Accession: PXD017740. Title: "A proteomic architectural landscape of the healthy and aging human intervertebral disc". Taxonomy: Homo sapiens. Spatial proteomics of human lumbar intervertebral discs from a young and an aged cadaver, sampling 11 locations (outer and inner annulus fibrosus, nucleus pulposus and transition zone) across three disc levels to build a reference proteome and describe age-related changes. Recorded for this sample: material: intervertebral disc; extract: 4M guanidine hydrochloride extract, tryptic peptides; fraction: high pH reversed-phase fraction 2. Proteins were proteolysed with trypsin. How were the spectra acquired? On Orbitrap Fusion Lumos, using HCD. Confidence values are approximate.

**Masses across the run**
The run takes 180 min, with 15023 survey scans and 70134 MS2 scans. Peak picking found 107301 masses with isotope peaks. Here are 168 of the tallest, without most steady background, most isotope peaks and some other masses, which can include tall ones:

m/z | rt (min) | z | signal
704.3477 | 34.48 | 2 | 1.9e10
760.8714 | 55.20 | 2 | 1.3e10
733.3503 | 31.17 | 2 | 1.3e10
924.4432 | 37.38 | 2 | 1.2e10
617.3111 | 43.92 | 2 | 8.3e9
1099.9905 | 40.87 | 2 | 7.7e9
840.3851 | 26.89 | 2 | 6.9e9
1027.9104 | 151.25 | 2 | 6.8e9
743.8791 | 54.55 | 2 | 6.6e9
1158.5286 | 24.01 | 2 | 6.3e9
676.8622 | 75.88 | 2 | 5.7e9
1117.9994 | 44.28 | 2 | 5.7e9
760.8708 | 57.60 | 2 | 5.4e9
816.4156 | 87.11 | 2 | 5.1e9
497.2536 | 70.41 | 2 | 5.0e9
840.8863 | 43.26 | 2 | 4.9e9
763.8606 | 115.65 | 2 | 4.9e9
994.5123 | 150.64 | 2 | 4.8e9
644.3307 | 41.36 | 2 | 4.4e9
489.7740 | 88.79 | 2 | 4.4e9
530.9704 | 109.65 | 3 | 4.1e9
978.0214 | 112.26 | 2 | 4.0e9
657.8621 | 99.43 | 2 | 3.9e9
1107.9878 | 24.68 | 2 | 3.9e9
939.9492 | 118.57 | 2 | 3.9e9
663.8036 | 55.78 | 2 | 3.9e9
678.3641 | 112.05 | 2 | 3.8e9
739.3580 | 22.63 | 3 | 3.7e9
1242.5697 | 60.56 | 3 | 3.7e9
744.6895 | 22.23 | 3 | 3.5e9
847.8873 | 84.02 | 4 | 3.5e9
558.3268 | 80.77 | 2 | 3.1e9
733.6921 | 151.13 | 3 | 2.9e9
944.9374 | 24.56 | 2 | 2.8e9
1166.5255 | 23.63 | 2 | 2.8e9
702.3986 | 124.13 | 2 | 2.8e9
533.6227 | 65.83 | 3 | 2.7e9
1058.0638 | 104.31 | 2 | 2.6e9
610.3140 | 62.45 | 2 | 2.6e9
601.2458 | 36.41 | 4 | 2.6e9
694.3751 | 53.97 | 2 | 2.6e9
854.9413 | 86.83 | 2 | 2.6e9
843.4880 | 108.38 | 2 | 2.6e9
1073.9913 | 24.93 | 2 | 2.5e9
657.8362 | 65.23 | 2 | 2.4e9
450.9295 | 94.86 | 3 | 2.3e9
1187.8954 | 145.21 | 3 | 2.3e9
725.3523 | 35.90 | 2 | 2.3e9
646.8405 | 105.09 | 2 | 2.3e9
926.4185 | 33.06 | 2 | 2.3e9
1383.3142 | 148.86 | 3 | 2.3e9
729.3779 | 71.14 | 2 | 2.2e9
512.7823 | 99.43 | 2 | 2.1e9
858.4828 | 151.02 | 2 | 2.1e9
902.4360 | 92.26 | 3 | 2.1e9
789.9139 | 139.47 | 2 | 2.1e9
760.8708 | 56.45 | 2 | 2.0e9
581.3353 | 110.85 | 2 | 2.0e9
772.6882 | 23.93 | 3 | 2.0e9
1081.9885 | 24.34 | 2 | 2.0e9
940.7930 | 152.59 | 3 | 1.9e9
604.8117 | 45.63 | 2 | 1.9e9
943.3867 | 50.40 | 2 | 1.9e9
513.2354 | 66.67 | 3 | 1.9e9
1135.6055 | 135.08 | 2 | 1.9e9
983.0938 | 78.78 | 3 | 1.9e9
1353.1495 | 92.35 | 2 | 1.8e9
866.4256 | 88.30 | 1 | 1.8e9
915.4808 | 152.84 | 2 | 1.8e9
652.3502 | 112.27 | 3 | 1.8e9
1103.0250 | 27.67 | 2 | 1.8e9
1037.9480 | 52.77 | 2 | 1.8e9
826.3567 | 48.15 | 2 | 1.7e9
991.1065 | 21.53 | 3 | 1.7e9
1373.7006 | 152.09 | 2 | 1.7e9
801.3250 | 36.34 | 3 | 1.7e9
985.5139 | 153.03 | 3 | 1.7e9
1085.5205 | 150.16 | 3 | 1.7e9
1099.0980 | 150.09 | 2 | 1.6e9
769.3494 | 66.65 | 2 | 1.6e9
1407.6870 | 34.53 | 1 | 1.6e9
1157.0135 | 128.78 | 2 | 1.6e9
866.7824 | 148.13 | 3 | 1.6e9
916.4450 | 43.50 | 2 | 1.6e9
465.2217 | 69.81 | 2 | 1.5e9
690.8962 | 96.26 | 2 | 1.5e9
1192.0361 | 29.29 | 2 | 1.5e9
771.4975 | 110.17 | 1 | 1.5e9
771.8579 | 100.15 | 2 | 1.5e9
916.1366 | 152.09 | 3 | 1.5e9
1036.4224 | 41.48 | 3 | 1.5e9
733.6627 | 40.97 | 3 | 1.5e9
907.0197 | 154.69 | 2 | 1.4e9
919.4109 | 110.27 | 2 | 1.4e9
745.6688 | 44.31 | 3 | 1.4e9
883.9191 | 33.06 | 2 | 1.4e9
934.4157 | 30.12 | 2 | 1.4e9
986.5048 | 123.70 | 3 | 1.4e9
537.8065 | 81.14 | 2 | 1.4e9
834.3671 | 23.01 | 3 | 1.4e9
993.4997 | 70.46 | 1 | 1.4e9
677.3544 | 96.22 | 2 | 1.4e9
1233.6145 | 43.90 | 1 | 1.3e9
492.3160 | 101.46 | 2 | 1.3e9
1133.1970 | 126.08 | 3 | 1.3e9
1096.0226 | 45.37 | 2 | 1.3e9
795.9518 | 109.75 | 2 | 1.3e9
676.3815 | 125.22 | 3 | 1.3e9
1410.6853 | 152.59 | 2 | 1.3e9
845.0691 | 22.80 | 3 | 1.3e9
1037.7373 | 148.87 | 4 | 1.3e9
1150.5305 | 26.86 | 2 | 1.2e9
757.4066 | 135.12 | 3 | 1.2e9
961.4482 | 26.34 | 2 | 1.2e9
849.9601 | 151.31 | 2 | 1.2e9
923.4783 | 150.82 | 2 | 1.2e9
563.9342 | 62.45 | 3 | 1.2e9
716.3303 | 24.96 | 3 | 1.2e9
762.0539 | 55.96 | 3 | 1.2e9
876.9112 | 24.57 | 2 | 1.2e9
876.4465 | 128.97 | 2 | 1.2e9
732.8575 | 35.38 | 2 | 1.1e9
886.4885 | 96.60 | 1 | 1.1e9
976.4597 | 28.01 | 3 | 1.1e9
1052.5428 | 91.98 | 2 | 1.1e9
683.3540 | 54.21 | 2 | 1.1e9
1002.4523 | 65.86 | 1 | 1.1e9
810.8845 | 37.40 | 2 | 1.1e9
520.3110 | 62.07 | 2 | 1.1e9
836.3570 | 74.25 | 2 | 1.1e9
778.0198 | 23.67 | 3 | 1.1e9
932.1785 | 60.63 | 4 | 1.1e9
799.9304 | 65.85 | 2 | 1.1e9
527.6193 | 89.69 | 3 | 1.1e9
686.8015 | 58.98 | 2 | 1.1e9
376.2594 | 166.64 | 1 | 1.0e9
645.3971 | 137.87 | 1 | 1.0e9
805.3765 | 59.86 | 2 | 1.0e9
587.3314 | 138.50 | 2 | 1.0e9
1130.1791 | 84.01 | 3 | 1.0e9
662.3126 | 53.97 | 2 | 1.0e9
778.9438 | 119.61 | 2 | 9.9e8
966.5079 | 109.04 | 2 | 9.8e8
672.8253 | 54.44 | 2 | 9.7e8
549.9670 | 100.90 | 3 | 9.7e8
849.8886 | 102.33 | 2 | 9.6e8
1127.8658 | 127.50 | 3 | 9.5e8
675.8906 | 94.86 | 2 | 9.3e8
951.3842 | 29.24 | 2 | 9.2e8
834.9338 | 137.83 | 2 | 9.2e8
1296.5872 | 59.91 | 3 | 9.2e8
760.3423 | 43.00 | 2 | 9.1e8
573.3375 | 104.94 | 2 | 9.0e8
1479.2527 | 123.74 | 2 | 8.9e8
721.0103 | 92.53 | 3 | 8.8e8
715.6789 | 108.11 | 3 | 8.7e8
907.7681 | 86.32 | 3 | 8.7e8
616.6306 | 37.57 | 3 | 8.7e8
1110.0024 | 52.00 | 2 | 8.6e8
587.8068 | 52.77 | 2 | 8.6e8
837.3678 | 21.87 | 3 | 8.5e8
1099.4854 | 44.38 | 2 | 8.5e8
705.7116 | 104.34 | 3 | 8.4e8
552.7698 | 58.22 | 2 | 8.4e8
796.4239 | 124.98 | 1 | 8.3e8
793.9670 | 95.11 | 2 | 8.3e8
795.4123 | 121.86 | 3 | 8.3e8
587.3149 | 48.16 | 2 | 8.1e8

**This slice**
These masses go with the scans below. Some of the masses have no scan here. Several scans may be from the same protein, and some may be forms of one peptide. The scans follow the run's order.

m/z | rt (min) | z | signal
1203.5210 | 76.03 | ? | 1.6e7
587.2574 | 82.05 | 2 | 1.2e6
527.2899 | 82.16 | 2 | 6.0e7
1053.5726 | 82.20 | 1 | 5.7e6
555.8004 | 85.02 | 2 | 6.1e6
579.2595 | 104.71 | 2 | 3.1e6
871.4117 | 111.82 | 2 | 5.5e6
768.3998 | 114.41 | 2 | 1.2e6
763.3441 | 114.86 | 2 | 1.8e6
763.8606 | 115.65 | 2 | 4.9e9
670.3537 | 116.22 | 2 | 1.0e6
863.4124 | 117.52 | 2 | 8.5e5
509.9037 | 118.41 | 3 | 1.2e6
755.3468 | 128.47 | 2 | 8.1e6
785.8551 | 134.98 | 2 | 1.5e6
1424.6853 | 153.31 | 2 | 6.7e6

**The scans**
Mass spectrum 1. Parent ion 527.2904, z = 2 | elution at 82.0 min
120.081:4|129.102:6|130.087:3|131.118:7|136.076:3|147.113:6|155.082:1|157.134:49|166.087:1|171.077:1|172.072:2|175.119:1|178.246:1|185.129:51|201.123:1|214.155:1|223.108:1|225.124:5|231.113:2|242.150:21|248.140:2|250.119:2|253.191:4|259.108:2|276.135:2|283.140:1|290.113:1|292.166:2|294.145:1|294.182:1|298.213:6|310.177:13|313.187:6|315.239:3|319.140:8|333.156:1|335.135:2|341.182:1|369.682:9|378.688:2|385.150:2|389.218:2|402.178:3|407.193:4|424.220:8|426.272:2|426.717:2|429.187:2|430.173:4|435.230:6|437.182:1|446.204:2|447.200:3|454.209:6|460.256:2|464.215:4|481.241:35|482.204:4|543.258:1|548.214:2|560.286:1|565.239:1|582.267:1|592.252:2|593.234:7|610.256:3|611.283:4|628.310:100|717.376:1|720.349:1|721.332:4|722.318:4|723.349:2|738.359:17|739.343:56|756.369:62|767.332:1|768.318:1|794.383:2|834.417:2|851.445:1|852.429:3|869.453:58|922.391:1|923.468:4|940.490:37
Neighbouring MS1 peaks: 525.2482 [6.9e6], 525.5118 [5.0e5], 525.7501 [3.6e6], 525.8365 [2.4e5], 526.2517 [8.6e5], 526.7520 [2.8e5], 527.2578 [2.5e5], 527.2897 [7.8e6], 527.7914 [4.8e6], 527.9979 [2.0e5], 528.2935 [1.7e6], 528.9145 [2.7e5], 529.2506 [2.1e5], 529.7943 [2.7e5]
Assigned peaks: 147.113 y1 +K, 310.177 y2 +Y, 424.220 y3 +N, 481.241 y4 +G, 628.310 y5 +F, 756.369 y6 +Q, 378.688 y6^2+, 869.453 y7 +I, 435.230 y7^2+, 940.490 y8 +A, 185.129 b2 +LA, 298.213 b3 +I, 426.272 b4 +Q, 129.102 y1-H2O, 130.087 y1-NH3, 292.166 y2-H2O, 407.193 y3-NH3, 464.215 y4-NH3, 611.283 y5-NH3, 739.343 y6-NH3, 852.429 y7-NH3, 426.717 y7-NH3^2+, 923.468 y8-NH3, 157.134 a2, 172.072 int GN, 214.155 int IQ-CO, 242.150 int IQ, 248.140 int QF-CO, 276.135 int QF, 313.187 int AIQ, 319.140 int FGN, 333.156 int QFG, 335.135 int GNY, 389.218 int IQF, 447.200 int QFGN, 460.256 int AIQF, 482.204 int FGNY, 120.081 immonium F, 136.076 immonium Y
Candidate peptides:
  LAIQFGNYK [secure]
Source protein: Biglycan (BGN, P21810)

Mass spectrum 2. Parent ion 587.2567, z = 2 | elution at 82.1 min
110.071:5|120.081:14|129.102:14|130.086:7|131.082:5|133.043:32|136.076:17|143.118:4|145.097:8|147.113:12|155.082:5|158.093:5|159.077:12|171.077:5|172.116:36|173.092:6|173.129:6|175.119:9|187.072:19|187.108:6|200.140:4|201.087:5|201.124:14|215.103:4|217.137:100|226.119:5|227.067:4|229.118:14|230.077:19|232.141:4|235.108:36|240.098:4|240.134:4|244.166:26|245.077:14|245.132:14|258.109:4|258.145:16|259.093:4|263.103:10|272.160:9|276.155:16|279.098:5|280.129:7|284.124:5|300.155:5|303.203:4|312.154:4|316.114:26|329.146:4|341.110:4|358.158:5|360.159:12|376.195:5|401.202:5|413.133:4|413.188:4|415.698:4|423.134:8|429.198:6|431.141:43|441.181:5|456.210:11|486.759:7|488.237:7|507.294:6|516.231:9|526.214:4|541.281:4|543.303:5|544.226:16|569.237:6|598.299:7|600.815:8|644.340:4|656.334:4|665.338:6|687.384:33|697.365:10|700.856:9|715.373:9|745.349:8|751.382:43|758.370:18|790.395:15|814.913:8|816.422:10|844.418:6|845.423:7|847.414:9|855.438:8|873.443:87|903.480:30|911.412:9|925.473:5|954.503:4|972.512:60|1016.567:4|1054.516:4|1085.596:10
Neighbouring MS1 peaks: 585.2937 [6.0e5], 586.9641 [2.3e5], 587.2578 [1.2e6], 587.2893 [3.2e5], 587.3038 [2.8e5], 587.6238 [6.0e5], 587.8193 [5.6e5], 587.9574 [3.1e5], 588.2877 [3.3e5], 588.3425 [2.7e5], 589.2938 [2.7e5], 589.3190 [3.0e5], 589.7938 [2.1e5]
Assigned peaks: 147.113 y1 +K, 303.203 y3 +GV, 507.294 y5 +GF, 751.382 y7 +PM(ox), 376.195 y7^2+, 911.412 y8 +C(cam), 456.210 y8^2+, 263.103 b2 +DF, 423.134 b3 +C(cam), 129.102 y1-H2O, 130.086 y1-NH3, 687.384 y7-CH4SO, 847.414 y8-CH4SO, 235.108 a2, 120.081 immonium F, 133.043 immonium C(cam)
Candidate peptides:
  DFC(cam)PM(ox)GFGVK [uncertain]
  DFC(cam)P(ox)MGFGVK [outside chance]
Source protein: Biglycan (BGN, P21810), if the peptide is right

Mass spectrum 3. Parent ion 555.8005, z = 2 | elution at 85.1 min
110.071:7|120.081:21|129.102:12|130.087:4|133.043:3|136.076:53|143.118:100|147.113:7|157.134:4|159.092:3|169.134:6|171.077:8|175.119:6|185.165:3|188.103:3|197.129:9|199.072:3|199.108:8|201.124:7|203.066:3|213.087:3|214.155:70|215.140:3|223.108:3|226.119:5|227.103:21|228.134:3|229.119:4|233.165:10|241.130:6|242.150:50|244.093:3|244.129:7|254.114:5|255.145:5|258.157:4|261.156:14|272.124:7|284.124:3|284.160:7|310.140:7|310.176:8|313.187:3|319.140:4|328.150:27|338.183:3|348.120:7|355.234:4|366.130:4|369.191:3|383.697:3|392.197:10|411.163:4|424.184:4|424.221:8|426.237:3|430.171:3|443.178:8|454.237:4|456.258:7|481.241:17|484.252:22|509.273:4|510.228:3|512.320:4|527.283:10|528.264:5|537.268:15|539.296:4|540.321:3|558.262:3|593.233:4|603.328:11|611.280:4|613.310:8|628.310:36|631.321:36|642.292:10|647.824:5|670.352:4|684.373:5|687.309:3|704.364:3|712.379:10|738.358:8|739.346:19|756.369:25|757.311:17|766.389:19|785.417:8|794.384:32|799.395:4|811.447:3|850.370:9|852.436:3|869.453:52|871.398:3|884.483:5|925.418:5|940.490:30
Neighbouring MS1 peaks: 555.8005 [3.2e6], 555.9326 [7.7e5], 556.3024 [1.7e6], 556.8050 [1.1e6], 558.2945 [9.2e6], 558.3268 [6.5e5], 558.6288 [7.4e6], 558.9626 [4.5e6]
Relative to scan 1, this peptide measures about 57.02 Da heavier. Recurring here: scan 1's y1, y2, y3, y4, y5, y6, y7 and y8. Shifted by that mass: that scan's b2 to 242.150, b3 to 355.234.
Assigned peaks: 147.113 y1 +K, 310.176 y2 +Y, 424.221 y3 +N, 481.241 y4 +G, 628.310 y5 +F, 756.369 y6 +Q, 869.453 y7 +I, 940.490 y8 +A, 242.150 b2 +(cam)-LA, 355.234 b3 +I, 129.102 y1-H2O, 130.087 y1-NH3, 611.280 y5-NH3, 739.346 y6-NH3, 670.352 b6-NH3, 143.118 a1, 214.155 a2, 313.187 int AIQ, 319.140 int FGN, 120.081 immonium F, 136.076 immonium Y
Candidate peptides:
  (cam)-LAIQFGNYK [probable]
Source protein: Biglycan (BGN, P21810)

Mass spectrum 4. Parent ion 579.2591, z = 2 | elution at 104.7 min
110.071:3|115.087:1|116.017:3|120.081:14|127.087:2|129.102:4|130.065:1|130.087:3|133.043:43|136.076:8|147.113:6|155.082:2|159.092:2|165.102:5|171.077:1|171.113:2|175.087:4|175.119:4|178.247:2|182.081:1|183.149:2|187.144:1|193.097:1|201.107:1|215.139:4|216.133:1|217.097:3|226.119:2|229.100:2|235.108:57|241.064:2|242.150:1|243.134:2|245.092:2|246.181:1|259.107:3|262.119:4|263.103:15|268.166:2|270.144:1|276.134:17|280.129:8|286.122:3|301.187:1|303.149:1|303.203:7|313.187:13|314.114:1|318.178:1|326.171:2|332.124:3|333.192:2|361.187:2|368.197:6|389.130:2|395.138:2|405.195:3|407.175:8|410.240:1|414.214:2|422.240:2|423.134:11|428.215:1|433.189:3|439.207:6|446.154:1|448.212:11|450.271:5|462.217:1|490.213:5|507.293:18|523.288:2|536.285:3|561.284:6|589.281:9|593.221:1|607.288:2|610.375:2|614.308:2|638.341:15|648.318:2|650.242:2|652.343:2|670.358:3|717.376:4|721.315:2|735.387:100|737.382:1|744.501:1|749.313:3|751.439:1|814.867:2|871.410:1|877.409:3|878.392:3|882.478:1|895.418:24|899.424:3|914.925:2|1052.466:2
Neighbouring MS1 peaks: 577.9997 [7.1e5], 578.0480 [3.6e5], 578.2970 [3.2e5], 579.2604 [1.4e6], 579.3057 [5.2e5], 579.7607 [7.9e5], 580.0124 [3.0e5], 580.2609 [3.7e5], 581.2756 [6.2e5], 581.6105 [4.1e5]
Assigned peaks: 147.113 y1 +K, 246.181 y2 +V, 303.203 y3 +G, 450.271 y4 +F, 507.293 y5 +G, 735.387 y7 +PM, 368.197 y7^2+, 895.418 y8 +C(cam), 448.212 y8^2+, 263.103 b2 +DF, 423.134 b3 +C(cam), 129.102 y1-H2O, 130.087 y1-NH3, 878.392 y8-NH3, 245.092 b2-H2O, 235.108 a2, 395.138 a3, 201.107 int PM-CO, 229.100 int PM, 262.119 int GFG, 286.122 int PMG, 361.187 int GFGV, 389.130 int C(cam)PM, 433.189 int PMGF, 446.154 int C(cam)PMG, 490.213 int PMGFG, 589.281 int PMGFGV, 120.081 immonium F, 133.043 immonium C(cam)
Candidate peptides:
  DFC(cam)PMGFGVK [secure]
Source protein: Biglycan (BGN, P21810)

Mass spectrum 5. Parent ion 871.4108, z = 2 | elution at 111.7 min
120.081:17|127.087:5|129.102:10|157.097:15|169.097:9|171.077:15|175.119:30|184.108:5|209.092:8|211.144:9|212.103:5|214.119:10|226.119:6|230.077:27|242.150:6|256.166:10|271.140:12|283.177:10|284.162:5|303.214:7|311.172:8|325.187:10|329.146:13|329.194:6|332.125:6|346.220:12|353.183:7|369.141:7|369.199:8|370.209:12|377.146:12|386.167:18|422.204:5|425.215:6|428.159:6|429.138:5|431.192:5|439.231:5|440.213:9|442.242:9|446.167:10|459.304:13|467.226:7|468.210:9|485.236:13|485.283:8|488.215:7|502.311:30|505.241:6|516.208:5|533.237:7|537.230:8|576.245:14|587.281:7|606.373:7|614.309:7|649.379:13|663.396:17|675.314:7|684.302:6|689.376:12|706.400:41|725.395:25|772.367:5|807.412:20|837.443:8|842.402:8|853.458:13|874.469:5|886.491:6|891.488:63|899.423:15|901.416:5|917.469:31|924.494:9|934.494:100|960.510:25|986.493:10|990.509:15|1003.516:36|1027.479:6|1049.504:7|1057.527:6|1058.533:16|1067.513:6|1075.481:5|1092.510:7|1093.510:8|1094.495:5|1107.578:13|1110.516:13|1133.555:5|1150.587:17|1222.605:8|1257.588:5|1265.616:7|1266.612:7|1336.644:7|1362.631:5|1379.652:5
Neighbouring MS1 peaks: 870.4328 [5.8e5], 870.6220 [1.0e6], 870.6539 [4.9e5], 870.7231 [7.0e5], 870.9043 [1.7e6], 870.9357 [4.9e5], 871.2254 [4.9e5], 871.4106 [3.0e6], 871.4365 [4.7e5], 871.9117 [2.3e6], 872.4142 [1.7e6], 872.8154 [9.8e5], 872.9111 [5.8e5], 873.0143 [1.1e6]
Assigned peaks: 175.119 y1 +R, 346.220 y2 +K(carb), 502.311 y4 +GV, 649.379 y5 +F, 706.400 y6 +G, 837.443 y7 +M, 1110.516 y9 +C(cam)P(ox), 1257.588 y10 +F, 157.097 b2 +VG, 256.166 b3 +V, 370.209 b4 +N, 485.236 b5 +D, 329.194 y2-NH3, 485.283 y4-NH3, 689.376 y6-NH3, 353.183 b4-NH3, 467.226 b5-H2O, 468.210 b5-NH3, 129.102 a2, 271.140 int GVN, 329.146 int VND, 377.146 int NDF, 386.167 int GVND, 120.081 immonium F
Candidate peptides:
  VGVNDFC(cam)P(ox)MGFGVK(carb)R [favoured]
  VGVNDFC(cam)PM(ox)GFGVK(carb)R [outside chance]
Source protein: Biglycan (BGN, P21810)

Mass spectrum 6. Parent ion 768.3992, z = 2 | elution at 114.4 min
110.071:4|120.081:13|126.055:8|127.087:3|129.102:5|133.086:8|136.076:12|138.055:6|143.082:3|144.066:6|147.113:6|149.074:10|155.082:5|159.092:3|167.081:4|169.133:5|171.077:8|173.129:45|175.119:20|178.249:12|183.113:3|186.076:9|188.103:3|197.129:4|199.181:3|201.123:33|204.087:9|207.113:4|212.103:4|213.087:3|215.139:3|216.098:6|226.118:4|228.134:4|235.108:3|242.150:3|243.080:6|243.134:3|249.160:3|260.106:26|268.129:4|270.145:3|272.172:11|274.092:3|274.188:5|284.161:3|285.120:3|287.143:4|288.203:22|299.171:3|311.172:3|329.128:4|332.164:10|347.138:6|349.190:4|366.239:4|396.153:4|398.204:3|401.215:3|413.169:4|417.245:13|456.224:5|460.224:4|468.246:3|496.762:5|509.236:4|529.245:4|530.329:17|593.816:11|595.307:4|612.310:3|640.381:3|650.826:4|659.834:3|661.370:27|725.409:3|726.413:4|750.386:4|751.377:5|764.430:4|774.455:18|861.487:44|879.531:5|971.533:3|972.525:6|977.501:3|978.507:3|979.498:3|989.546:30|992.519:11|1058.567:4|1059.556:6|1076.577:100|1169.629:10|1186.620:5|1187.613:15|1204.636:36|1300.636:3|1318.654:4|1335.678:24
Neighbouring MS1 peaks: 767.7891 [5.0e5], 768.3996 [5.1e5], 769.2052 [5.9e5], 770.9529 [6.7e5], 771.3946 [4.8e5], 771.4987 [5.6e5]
Assigned peaks: 175.119 y1 +R, 288.203 y2 +L, 417.245 y3 +E, 530.329 y4 +L, 661.370 y5 +M, 774.455 y6 +L, 861.487 y7 +S, 989.546 y8 +Q, 1076.577 y9 +S, 1204.636 y10 +Q, 1335.678 y11 +M, 201.123 b2 +SI, 332.164 b3 +M, 460.224 b4 +Q, 971.533 y8-H2O, 972.525 y8-NH3, 1058.567 y9-H2O, 1059.556 y9-NH3, 1186.620 y10-H2O, 1187.613 y10-NH3, 593.816 y10-H2O^2+, 1318.654 y11-NH3, 659.834 y11-NH3^2+, 183.113 b2-H2O, 529.245 b5-H2O, 173.129 a2, 188.103 int QS-CO, 215.139 int LE-CO, 216.098 int QS, 243.134 int LE, 260.106 int MQ, 329.128 int MQS-H2O, 347.138 int MQS
Candidate peptides:
  SIMQSQSLMLELR [secure]
Source protein: Complement C1q tumor necrosis factor-related protein 1 (C1QTNF1, Q9BXJ1)

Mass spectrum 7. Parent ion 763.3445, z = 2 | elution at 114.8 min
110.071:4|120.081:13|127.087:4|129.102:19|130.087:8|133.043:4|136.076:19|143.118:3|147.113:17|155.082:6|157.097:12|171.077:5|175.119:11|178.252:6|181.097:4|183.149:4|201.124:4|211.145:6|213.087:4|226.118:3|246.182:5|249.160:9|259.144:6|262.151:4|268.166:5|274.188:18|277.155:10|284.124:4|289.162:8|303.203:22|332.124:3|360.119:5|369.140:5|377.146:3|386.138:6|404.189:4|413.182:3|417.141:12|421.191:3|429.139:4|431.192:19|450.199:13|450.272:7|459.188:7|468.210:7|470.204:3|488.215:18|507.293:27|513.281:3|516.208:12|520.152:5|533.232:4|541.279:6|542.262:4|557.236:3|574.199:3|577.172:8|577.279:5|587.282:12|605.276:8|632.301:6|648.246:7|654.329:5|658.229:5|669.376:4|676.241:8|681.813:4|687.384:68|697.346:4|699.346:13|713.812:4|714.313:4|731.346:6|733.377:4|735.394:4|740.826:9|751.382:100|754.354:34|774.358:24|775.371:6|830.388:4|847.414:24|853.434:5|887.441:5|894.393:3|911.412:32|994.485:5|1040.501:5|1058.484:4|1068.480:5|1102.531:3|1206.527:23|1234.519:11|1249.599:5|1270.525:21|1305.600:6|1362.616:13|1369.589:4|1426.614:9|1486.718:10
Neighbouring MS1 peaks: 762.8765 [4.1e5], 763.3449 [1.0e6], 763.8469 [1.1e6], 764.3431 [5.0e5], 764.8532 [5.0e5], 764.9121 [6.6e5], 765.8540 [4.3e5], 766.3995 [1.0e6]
Against scan 4, this peptide measures about 368.17 Da heavier. The peaks in common include scan 4's y1, y2, y3, y4 and y5.
Assigned peaks: 147.113 y1 +K, 246.182 y2 +V, 303.203 y3 +G, 450.272 y4 +F, 507.293 y5 +G, 654.329 y6 +M(ox), 751.382 y7 +P, 911.412 y8 +C(cam), 1058.484 y9 +F, 1270.525 y11 +N(-nh3)D, 1369.589 y12 +V, 1426.614 y13 +G, 713.812 y13^2+, 157.097 b2 +VG, 468.210 b5 +VN(-nh3)D, 130.087 y1-NH3, 687.384 y7-CH4SO, 847.414 y8-CH4SO, 894.393 y8-NH3, 994.485 y9-CH4SO, 1206.527 y11-CH4SO, 1305.600 y12-CH4SO, 1362.616 y13-CH4SO, 681.813 y13-CH4SO^2+, 450.199 b5-H2O, 129.102 a2, 731.346 parent-CH4SO^2+, 360.119 int N(-nh3)DF, 369.140 int GVN(-nh3)D, 459.188 int VN(-nh3)DF, 520.152 int N(-nh3)DFC(cam), 605.276 int PM(ox)GFGV, 120.081 immonium F, 133.043 immonium C(cam), 714.313 y13^2+ M+1
Candidate peptides:
  VGVN(-nh3)DFC(cam)PM(ox)GFGVK [favoured]
Source protein: Biglycan (BGN, P21810), if the peptide is right

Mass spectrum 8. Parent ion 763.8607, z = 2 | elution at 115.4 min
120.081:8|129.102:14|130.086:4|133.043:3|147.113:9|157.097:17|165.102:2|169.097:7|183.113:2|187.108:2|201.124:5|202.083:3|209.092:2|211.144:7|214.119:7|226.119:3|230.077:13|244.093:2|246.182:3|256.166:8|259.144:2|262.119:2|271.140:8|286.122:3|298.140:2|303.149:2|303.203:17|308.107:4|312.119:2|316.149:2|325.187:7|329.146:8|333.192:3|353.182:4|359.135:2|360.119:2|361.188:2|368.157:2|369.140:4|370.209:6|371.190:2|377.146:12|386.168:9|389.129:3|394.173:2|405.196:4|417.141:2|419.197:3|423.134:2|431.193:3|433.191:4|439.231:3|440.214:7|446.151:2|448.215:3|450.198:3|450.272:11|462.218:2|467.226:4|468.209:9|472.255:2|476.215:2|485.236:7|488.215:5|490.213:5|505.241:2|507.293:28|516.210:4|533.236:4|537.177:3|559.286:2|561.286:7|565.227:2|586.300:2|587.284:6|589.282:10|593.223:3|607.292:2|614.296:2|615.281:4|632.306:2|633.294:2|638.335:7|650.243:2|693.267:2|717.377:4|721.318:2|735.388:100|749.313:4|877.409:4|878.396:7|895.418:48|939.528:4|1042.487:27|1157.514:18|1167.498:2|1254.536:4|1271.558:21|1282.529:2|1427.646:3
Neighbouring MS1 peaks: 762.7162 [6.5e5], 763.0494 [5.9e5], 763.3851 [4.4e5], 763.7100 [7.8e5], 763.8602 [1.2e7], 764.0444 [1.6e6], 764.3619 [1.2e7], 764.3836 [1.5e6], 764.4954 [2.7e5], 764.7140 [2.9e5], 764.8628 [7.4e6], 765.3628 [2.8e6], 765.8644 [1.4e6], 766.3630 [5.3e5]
Compared with scan 4, this peptide measures about 369.20 Da heavier. Shared peaks include scan 4's y1, y2, y3, y4, y5, y7, y8 and y8^2+. Moved by the same mass: that scan's b2 to 632.306 (b6 here).
Assigned peaks: 147.113 y1 +K, 246.182 y2 +V, 303.203 y3 +G, 450.272 y4 +F, 507.293 y5 +G, 638.335 y6 +M, 735.388 y7 +P, 895.418 y8 +C(cam), 448.215 y8^2+, 1042.487 y9 +F, 1157.514 y10 +D, 1271.558 y11 +N, 1427.646 y13 +GV, 157.097 b2 +VG, 256.166 b3 +V, 370.209 b4 +N, 485.236 b5 +D, 632.306 b6 +F, 130.086 y1-NH3, 878.396 y8-NH3, 1254.536 y11-NH3, 353.182 b4-NH3, 467.226 b5-H2O, 468.209 b5-NH3, 614.296 b6-H2O, 615.281 b6-NH3, 129.102 a2, 202.083 int ND-CO, 214.119 int VN, 230.077 int ND, 262.119 int GFG, 271.140 int GVN, 286.122 int PMG, 308.107 int FC(cam), 329.146 int VND, 361.188 int GFGV, 377.146 int NDF, 386.168 int GVND, 389.129 int C(cam)PM, 423.134 int DFC(cam), 433.191 int PMGF, 446.151 int C(cam)PMG, 476.215 int VNDF, 490.213 int PMGFG, 537.177 int NDFC(cam), 589.282 int PMGFGV, 120.081 immonium F, 133.043 immonium C(cam)
Candidate peptides:
  VGVNDFC(cam)PMGFGVK [secure]
Source protein: Biglycan (BGN, P21810)

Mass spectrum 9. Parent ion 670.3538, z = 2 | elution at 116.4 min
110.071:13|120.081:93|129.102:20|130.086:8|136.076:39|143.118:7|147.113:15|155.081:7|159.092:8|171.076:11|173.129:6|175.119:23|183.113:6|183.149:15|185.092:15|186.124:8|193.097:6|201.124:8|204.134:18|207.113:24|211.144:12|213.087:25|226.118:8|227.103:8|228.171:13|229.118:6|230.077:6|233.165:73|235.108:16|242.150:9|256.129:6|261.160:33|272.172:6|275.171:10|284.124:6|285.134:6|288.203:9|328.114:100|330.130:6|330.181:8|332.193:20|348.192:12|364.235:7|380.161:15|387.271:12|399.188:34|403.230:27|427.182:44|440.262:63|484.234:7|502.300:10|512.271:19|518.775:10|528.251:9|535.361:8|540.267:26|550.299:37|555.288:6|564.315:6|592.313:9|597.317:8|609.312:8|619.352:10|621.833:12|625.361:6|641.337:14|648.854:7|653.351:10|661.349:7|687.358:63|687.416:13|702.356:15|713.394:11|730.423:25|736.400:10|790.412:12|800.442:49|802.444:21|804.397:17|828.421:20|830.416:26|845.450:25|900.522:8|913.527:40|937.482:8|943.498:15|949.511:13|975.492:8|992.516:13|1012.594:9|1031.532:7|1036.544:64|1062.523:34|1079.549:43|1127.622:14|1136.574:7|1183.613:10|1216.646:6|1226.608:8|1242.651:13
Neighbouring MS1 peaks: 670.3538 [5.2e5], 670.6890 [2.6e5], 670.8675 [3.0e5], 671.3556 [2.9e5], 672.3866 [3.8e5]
Assigned peaks: 175.119 y1 +R, 288.203 y2 +L, 387.271 y3 +V, 502.300 y4 +D, 730.423 y6 +GK(carb), 845.450 y7 +D, 992.516 y8 +F, 1079.549 y9 +S, 1226.608 y10 +F, 261.160 b2 +IF, 348.192 b3 +S, 713.394 y6-NH3, 828.421 y7-NH3, 975.492 y8-NH3, 1062.523 y9-NH3, 330.181 b3-H2O, 233.165 a2, 661.349 parent-H2O^2+, 120.081 immonium F
Candidate peptides:
  IFSFDGK(carb)DVLR [probable]
Source protein: Collagen alpha-1(XVIII) chain (COL18A1, P39060)

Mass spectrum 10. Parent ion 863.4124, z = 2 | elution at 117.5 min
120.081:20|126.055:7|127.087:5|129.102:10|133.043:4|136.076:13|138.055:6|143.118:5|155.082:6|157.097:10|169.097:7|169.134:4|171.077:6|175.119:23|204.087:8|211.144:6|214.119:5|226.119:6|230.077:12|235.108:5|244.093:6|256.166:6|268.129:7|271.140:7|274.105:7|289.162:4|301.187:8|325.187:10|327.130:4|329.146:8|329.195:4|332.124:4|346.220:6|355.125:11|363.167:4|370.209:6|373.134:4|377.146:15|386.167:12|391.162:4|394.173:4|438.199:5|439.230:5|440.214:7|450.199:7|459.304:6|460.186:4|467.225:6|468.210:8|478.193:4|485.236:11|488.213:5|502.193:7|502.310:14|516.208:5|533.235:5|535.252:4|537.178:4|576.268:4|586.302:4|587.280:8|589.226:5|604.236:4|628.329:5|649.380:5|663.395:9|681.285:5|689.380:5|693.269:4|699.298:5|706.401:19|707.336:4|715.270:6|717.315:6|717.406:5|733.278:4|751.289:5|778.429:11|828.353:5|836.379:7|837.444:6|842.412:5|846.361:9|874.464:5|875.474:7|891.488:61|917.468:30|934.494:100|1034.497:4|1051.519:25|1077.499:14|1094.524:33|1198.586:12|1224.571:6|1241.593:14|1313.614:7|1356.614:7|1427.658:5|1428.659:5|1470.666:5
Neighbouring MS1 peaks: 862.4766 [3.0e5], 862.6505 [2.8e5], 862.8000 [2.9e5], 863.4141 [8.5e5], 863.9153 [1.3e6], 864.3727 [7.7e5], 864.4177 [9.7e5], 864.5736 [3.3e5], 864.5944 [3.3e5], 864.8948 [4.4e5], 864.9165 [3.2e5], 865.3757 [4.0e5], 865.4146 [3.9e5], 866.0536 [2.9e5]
Against scan 8, this peptide measures about 199.10 Da heavier. The peaks in common include that scan's b2, b3, b4 and b5. Shifted by that mass: that scan's y1 to 346.220 (y2 here), y3 to 502.310 (y4 here), y4 to 649.380 (y5 here), y5 to 706.401 (y6 here), y6 to 837.444 (y7 here).
Assigned peaks: 175.119 y1 +R, 346.220 y2 +K(carb), 502.310 y4 +GV, 649.380 y5 +F, 706.401 y6 +G, 837.444 y7 +M, 934.494 y8 +P, 1094.524 y9 +C(cam), 1241.593 y10 +F, 1356.614 y11 +D, 1470.666 y12 +N, 157.097 b2 +VG, 256.166 b3 +V, 370.209 b4 +N, 485.236 b5 +D, 329.195 y2-NH3, 689.380 y6-NH3, 917.468 y8-NH3, 1077.499 y9-NH3, 1224.571 y10-NH3, 467.225 b5-H2O, 468.210 b5-NH3, 129.102 a2, 214.119 int VN, 230.077 int ND, 271.140 int GVN, 329.146 int VND, 377.146 int NDF, 386.167 int GVND, 537.178 int NDFC(cam), 120.081 immonium F, 133.043 immonium C(cam)
Candidate peptides:
  VGVNDFC(cam)PMGFGVK(carb)R [probable]
Source protein: Biglycan (BGN, P21810)

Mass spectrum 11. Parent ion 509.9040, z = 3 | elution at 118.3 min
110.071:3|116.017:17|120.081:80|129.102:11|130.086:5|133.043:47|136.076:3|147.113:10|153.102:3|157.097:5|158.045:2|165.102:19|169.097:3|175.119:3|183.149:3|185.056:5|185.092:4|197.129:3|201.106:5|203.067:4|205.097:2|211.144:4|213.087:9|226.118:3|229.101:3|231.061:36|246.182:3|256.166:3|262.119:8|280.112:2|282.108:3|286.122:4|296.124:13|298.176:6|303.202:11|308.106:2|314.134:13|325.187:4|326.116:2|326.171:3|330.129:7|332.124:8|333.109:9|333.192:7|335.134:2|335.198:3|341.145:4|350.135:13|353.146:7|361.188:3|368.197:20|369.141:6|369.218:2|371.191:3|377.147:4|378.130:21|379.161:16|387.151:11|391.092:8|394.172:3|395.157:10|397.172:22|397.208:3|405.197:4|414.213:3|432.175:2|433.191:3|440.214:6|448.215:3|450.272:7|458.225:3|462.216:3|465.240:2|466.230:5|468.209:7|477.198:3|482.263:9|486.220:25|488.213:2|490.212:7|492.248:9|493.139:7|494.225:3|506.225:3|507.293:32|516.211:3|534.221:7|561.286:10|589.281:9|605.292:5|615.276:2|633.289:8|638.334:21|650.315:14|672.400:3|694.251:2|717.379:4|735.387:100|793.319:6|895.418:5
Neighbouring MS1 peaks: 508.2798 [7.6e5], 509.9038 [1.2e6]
Relative to scan 8, the neutral mass is about 0.98 Da heavier. The peaks in common include that scan's y2, y3, y4, y5, y6, y7, y8 and y8^2+. Shifted by that mass: scan 8's b4 to 371.191, b5 to 486.220, b6 to 633.289.
Assigned peaks: 147.113 y1 +K, 246.182 y2 +V, 303.202 y3 +G, 450.272 y4 +F, 507.293 y5 +G, 638.334 y6 +M, 735.387 y7 +P, 368.197 y7^2+, 895.418 y8 +C(cam), 448.215 y8^2+, 157.097 b2 +VG, 256.166 b3 +V, 371.191 b4 +N(deam), 486.220 b5 +D, 633.289 b6 +F, 793.319 b7 +C(cam), 130.086 y1-NH3, 468.209 b5-H2O, 615.276 b6-H2O, 129.102 a2, 458.225 a5, 605.292 a6, 201.106 int PM-CO, 203.067 int N(deam)D-CO, 205.097 int GF, 229.101 int PM, 231.061 int N(deam)D, 262.119 int GFG, 280.112 int FC(cam)-CO, 286.122 int PMG, 308.106 int FC(cam), 330.129 int VN(deam)D, 361.188 int GFGV, 378.130 int N(deam)DF, 387.151 int GVN(deam)D, 433.191 int PMGF, 477.198 int VN(deam)DF, 490.212 int PMGFG, 589.281 int PMGFGV, 120.081 immonium F, 133.043 immonium C(cam)
Candidate peptides:
  VGVN(deam)DFC(cam)PMGFGVK [secure]
Source protein: Biglycan (BGN, P21810)

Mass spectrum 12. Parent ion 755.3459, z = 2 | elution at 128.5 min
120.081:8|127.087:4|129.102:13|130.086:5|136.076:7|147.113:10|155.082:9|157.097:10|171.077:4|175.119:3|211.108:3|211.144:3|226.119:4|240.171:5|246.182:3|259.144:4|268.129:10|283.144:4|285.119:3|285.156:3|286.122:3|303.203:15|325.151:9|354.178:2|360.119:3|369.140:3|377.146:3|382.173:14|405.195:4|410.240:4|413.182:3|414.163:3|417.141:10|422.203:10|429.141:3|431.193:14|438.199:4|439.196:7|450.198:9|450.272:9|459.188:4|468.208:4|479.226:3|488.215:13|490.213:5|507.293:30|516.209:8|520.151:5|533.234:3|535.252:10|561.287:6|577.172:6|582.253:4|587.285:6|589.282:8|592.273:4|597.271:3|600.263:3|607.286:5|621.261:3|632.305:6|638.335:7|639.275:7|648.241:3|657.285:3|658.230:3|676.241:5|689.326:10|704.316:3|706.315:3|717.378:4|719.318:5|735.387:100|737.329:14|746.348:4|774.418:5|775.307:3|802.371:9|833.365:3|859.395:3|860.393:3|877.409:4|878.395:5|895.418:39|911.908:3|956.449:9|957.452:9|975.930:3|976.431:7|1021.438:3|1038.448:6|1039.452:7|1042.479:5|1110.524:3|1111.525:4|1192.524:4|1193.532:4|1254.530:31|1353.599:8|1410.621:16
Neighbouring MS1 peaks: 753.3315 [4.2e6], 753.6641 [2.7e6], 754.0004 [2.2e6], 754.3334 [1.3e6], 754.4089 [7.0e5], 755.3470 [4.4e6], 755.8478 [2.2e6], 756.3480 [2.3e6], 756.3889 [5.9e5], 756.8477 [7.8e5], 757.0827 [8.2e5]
Compared with scan 8, the neutral mass is about 17.03 Da lighter. The peaks in common include that scan's y2, y3, y4, y5, y6, y7, y8 and y9. Moved by the same mass: scan 8's b5 to 468.208, y11 to 1254.530, y13 to 1410.621.
Assigned peaks: 147.113 y1 +K, 246.182 y2 +V, 303.203 y3 +G, 450.272 y4 +F, 507.293 y5 +G, 638.335 y6 +M, 735.387 y7 +P, 895.418 y8 +C(cam), 1042.479 y9 +F, 1254.530 y11 +N(-nh3)D, 1353.599 y12 +V, 1410.621 y13 +G, 157.097 b2 +VG, 468.208 b5 +VN(-nh3)D, 775.307 b7 +FC(cam), 130.086 y1-NH3, 878.395 y8-NH3, 450.198 b5-H2O, 597.271 b6-H2O, 129.102 a2, 746.348 parent-H2O^2+, 286.122 int PMG, 360.119 int N(-nh3)DF, 369.140 int GVN(-nh3)D, 459.188 int VN(-nh3)DF, 490.213 int PMGFG, 520.151 int N(-nh3)DFC(cam), 589.282 int PMGFGV, 120.081 immonium F
Candidate peptides:
  VGVN(-nh3)DFC(cam)PMGFGVK [favoured]
Source protein: Biglycan (BGN, P21810), if the peptide is right

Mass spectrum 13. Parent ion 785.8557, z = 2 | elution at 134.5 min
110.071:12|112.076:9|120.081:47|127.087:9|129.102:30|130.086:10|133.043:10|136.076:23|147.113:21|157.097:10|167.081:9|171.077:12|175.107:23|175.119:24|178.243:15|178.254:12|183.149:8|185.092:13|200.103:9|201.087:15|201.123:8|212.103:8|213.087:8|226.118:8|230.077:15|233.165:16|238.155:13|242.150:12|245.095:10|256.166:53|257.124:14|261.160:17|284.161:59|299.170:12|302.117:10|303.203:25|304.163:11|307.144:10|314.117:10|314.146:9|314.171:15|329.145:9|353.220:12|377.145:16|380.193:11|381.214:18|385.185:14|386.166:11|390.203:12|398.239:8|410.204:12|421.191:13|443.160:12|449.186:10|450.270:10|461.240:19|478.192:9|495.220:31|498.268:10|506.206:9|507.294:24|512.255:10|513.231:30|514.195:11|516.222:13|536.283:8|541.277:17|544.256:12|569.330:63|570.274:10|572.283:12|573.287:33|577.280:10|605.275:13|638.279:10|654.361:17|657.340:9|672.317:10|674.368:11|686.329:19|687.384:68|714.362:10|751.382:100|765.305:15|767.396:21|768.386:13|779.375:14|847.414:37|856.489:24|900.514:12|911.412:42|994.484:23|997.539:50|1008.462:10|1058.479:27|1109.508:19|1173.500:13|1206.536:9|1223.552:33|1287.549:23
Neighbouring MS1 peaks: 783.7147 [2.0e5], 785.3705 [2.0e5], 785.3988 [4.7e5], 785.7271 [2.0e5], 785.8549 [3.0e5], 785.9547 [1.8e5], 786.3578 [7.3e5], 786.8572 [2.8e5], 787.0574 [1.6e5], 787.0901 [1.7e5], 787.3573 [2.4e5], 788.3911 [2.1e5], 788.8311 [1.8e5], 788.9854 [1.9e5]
Compared with scan 8, the neutral mass is about 43.99 Da heavier. The peaks in common include that scan's y1, y3, y4 and y5.
Assigned peaks: 147.113 y1 +K, 303.203 y3 +GV, 450.270 y4 +F, 507.294 y5 +G, 751.382 y7 +PM(ox), 911.412 y8 +C(cam), 1058.479 y9 +F, 1173.500 y10 +D, 1287.549 y11 +N, 185.092 b2 +(fo)-VG, 284.161 b3 +V, 513.231 b5 +ND, 129.102 y1-H2O, 130.086 y1-NH3, 687.384 y7-CH4SO, 847.414 y8-CH4SO, 994.484 y9-CH4SO, 1109.508 y10-CH4SO, 1223.552 y11-CH4SO, 167.081 b2-H2O, 380.193 b4-H2O, 495.220 b5-H2O, 157.097 a2, 256.166 a3, 302.117 int PM(ox)G, 329.145 int VND, 377.145 int NDF, 386.166 int GVND, 449.186 int PM(ox)GF, 506.206 int PM(ox)GFG, 605.275 int PM(ox)GFGV, 120.081 immonium F, 133.043 immonium C(cam)
Candidate peptides:
  (fo)-VGVNDFC(cam)PM(ox)GFGVK [favoured]
  (fo)-VGVNDFC(cam)P(ox)MGFGVK [outside chance]
Source protein: Biglycan (BGN, P21810), if the peptide is right

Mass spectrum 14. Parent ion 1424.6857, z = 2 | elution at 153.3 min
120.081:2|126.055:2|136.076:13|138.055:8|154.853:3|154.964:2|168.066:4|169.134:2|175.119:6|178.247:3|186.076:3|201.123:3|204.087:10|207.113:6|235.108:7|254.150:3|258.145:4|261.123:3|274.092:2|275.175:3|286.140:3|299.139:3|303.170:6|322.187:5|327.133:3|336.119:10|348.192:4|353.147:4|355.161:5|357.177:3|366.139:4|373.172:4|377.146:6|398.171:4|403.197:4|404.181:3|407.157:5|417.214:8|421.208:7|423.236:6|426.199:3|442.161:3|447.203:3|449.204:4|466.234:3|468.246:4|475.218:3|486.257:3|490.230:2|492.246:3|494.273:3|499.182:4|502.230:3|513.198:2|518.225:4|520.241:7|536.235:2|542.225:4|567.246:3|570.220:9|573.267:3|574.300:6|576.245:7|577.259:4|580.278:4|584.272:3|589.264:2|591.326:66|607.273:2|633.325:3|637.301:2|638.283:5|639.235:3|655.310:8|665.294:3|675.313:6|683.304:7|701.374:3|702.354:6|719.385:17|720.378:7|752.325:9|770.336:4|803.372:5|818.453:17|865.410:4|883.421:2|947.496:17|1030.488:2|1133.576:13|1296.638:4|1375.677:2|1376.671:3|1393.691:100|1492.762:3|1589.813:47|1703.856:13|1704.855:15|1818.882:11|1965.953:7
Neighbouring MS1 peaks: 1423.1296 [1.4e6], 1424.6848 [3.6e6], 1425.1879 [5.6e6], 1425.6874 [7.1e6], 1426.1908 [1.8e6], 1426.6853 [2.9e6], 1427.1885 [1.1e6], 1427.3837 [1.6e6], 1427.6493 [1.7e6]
Assigned peaks: 175.119 y1 +R, 322.187 y2 +F, 423.236 y3 +T, 494.273 y4 +A, 591.326 y5 +P, 719.385 y6 +Q, 818.453 y7 +V, 947.496 y8 +E, 1133.576 y9 +W, 1296.638 y10 +Y, 1393.691 y11 +P, 1492.762 y12 +V, 1589.813 y13 +P, 1703.856 y14 +N, 1818.882 y15 +N(deam), 1965.953 y16 +F, 235.108 b2 +AY, 398.171 b3 +Y, 513.198 b4 +N(deam), 570.220 b5 +G, 683.304 b6 +I, 770.336 b7 +S, 883.421 b8 +L, 1030.488 b9 +F, 574.300 y5-NH3, 701.374 y6-H2O, 702.354 y6-NH3, 1375.677 y11-H2O, 1376.671 y11-NH3, 665.294 b6-H2O, 752.325 b7-H2O, 865.410 b8-H2O, 207.113 a2, 542.225 a5, 655.310 a6, 201.123 int IS, 258.145 int GIS, 261.123 int PY, 286.140 int N(deam)GI, 299.139 int YY-CO, 327.133 int YY, 336.119 int YN(deam)G, 348.192 int SLF, 357.177 int EVQ, 373.172 int N(deam)GIS, 377.146 int FN(deam)N, 417.214 int PATF, 426.199 int N(deam)NPV, 442.161 int YYN(deam), 447.203 int PYW, 449.204 int YN(deam)GI, 490.230 int LFN(deam)N, 499.182 int YYN(deam)G, 576.245 int PYWE, 675.313 int PYWEV, 803.372 int PYWEVQ, 120.081 immonium F, 136.076 immonium Y, 1704.855 y14 M+1
Candidate peptides:
  AYYN(deam)GISLFN(deam)NPVPYWEVQPATFR [favoured]
  AYYN(deam)GISLFNN(deam)PVPYWEVQPATFR [outside chance]
Source protein: Biglycan (BGN, P21810)

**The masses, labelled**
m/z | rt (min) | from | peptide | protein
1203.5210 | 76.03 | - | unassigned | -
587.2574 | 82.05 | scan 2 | DFC(cam)PM(ox)GFGVK (uncertain) | BGN, if the peptide is right
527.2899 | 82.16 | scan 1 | LAIQFGNYK | BGN
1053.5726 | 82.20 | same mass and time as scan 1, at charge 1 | LAIQFGNYK | BGN
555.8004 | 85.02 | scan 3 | (cam)-LAIQFGNYK | BGN
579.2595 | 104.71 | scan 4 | DFC(cam)PMGFGVK | BGN
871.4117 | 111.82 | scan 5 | VGVNDFC(cam)P(ox)MGFGVK(carb)R (site uncertain) | BGN
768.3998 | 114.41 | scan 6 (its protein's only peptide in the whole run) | SIMQSQSLMLELR | C1QTNF1 (rests on one peptide)
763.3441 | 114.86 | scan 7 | VGVN(-nh3)DFC(cam)PM(ox)GFGVK (uncertain) | BGN, if the peptide is right
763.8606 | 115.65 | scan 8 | VGVNDFC(cam)PMGFGVK | BGN
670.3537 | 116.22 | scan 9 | IFSFDGK(carb)DVLR | COL18A1
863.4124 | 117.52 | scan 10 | VGVNDFC(cam)PMGFGVK(carb)R | BGN
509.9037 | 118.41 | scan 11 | VGVN(deam)DFC(cam)PMGFGVK | BGN
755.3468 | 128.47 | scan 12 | VGVN(-nh3)DFC(cam)PMGFGVK (uncertain) | BGN, if the peptide is right
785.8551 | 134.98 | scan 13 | (fo)-VGVNDFC(cam)PM(ox)GFGVK (uncertain) | BGN, if the peptide is right
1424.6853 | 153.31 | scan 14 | AYYN(deam)GISLFN(deam)NPVPYWEVQPATFR (site uncertain) | BGN

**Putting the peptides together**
- Scans 1, 3, 4, 5, 8, 10, 11 and 14: 5 peptides of Biglycan (BGN, P21810). These scans cover residues 315-353 and 359-367 of its 368 residues. Scans 2, 7, 12 and 13 may belong here too.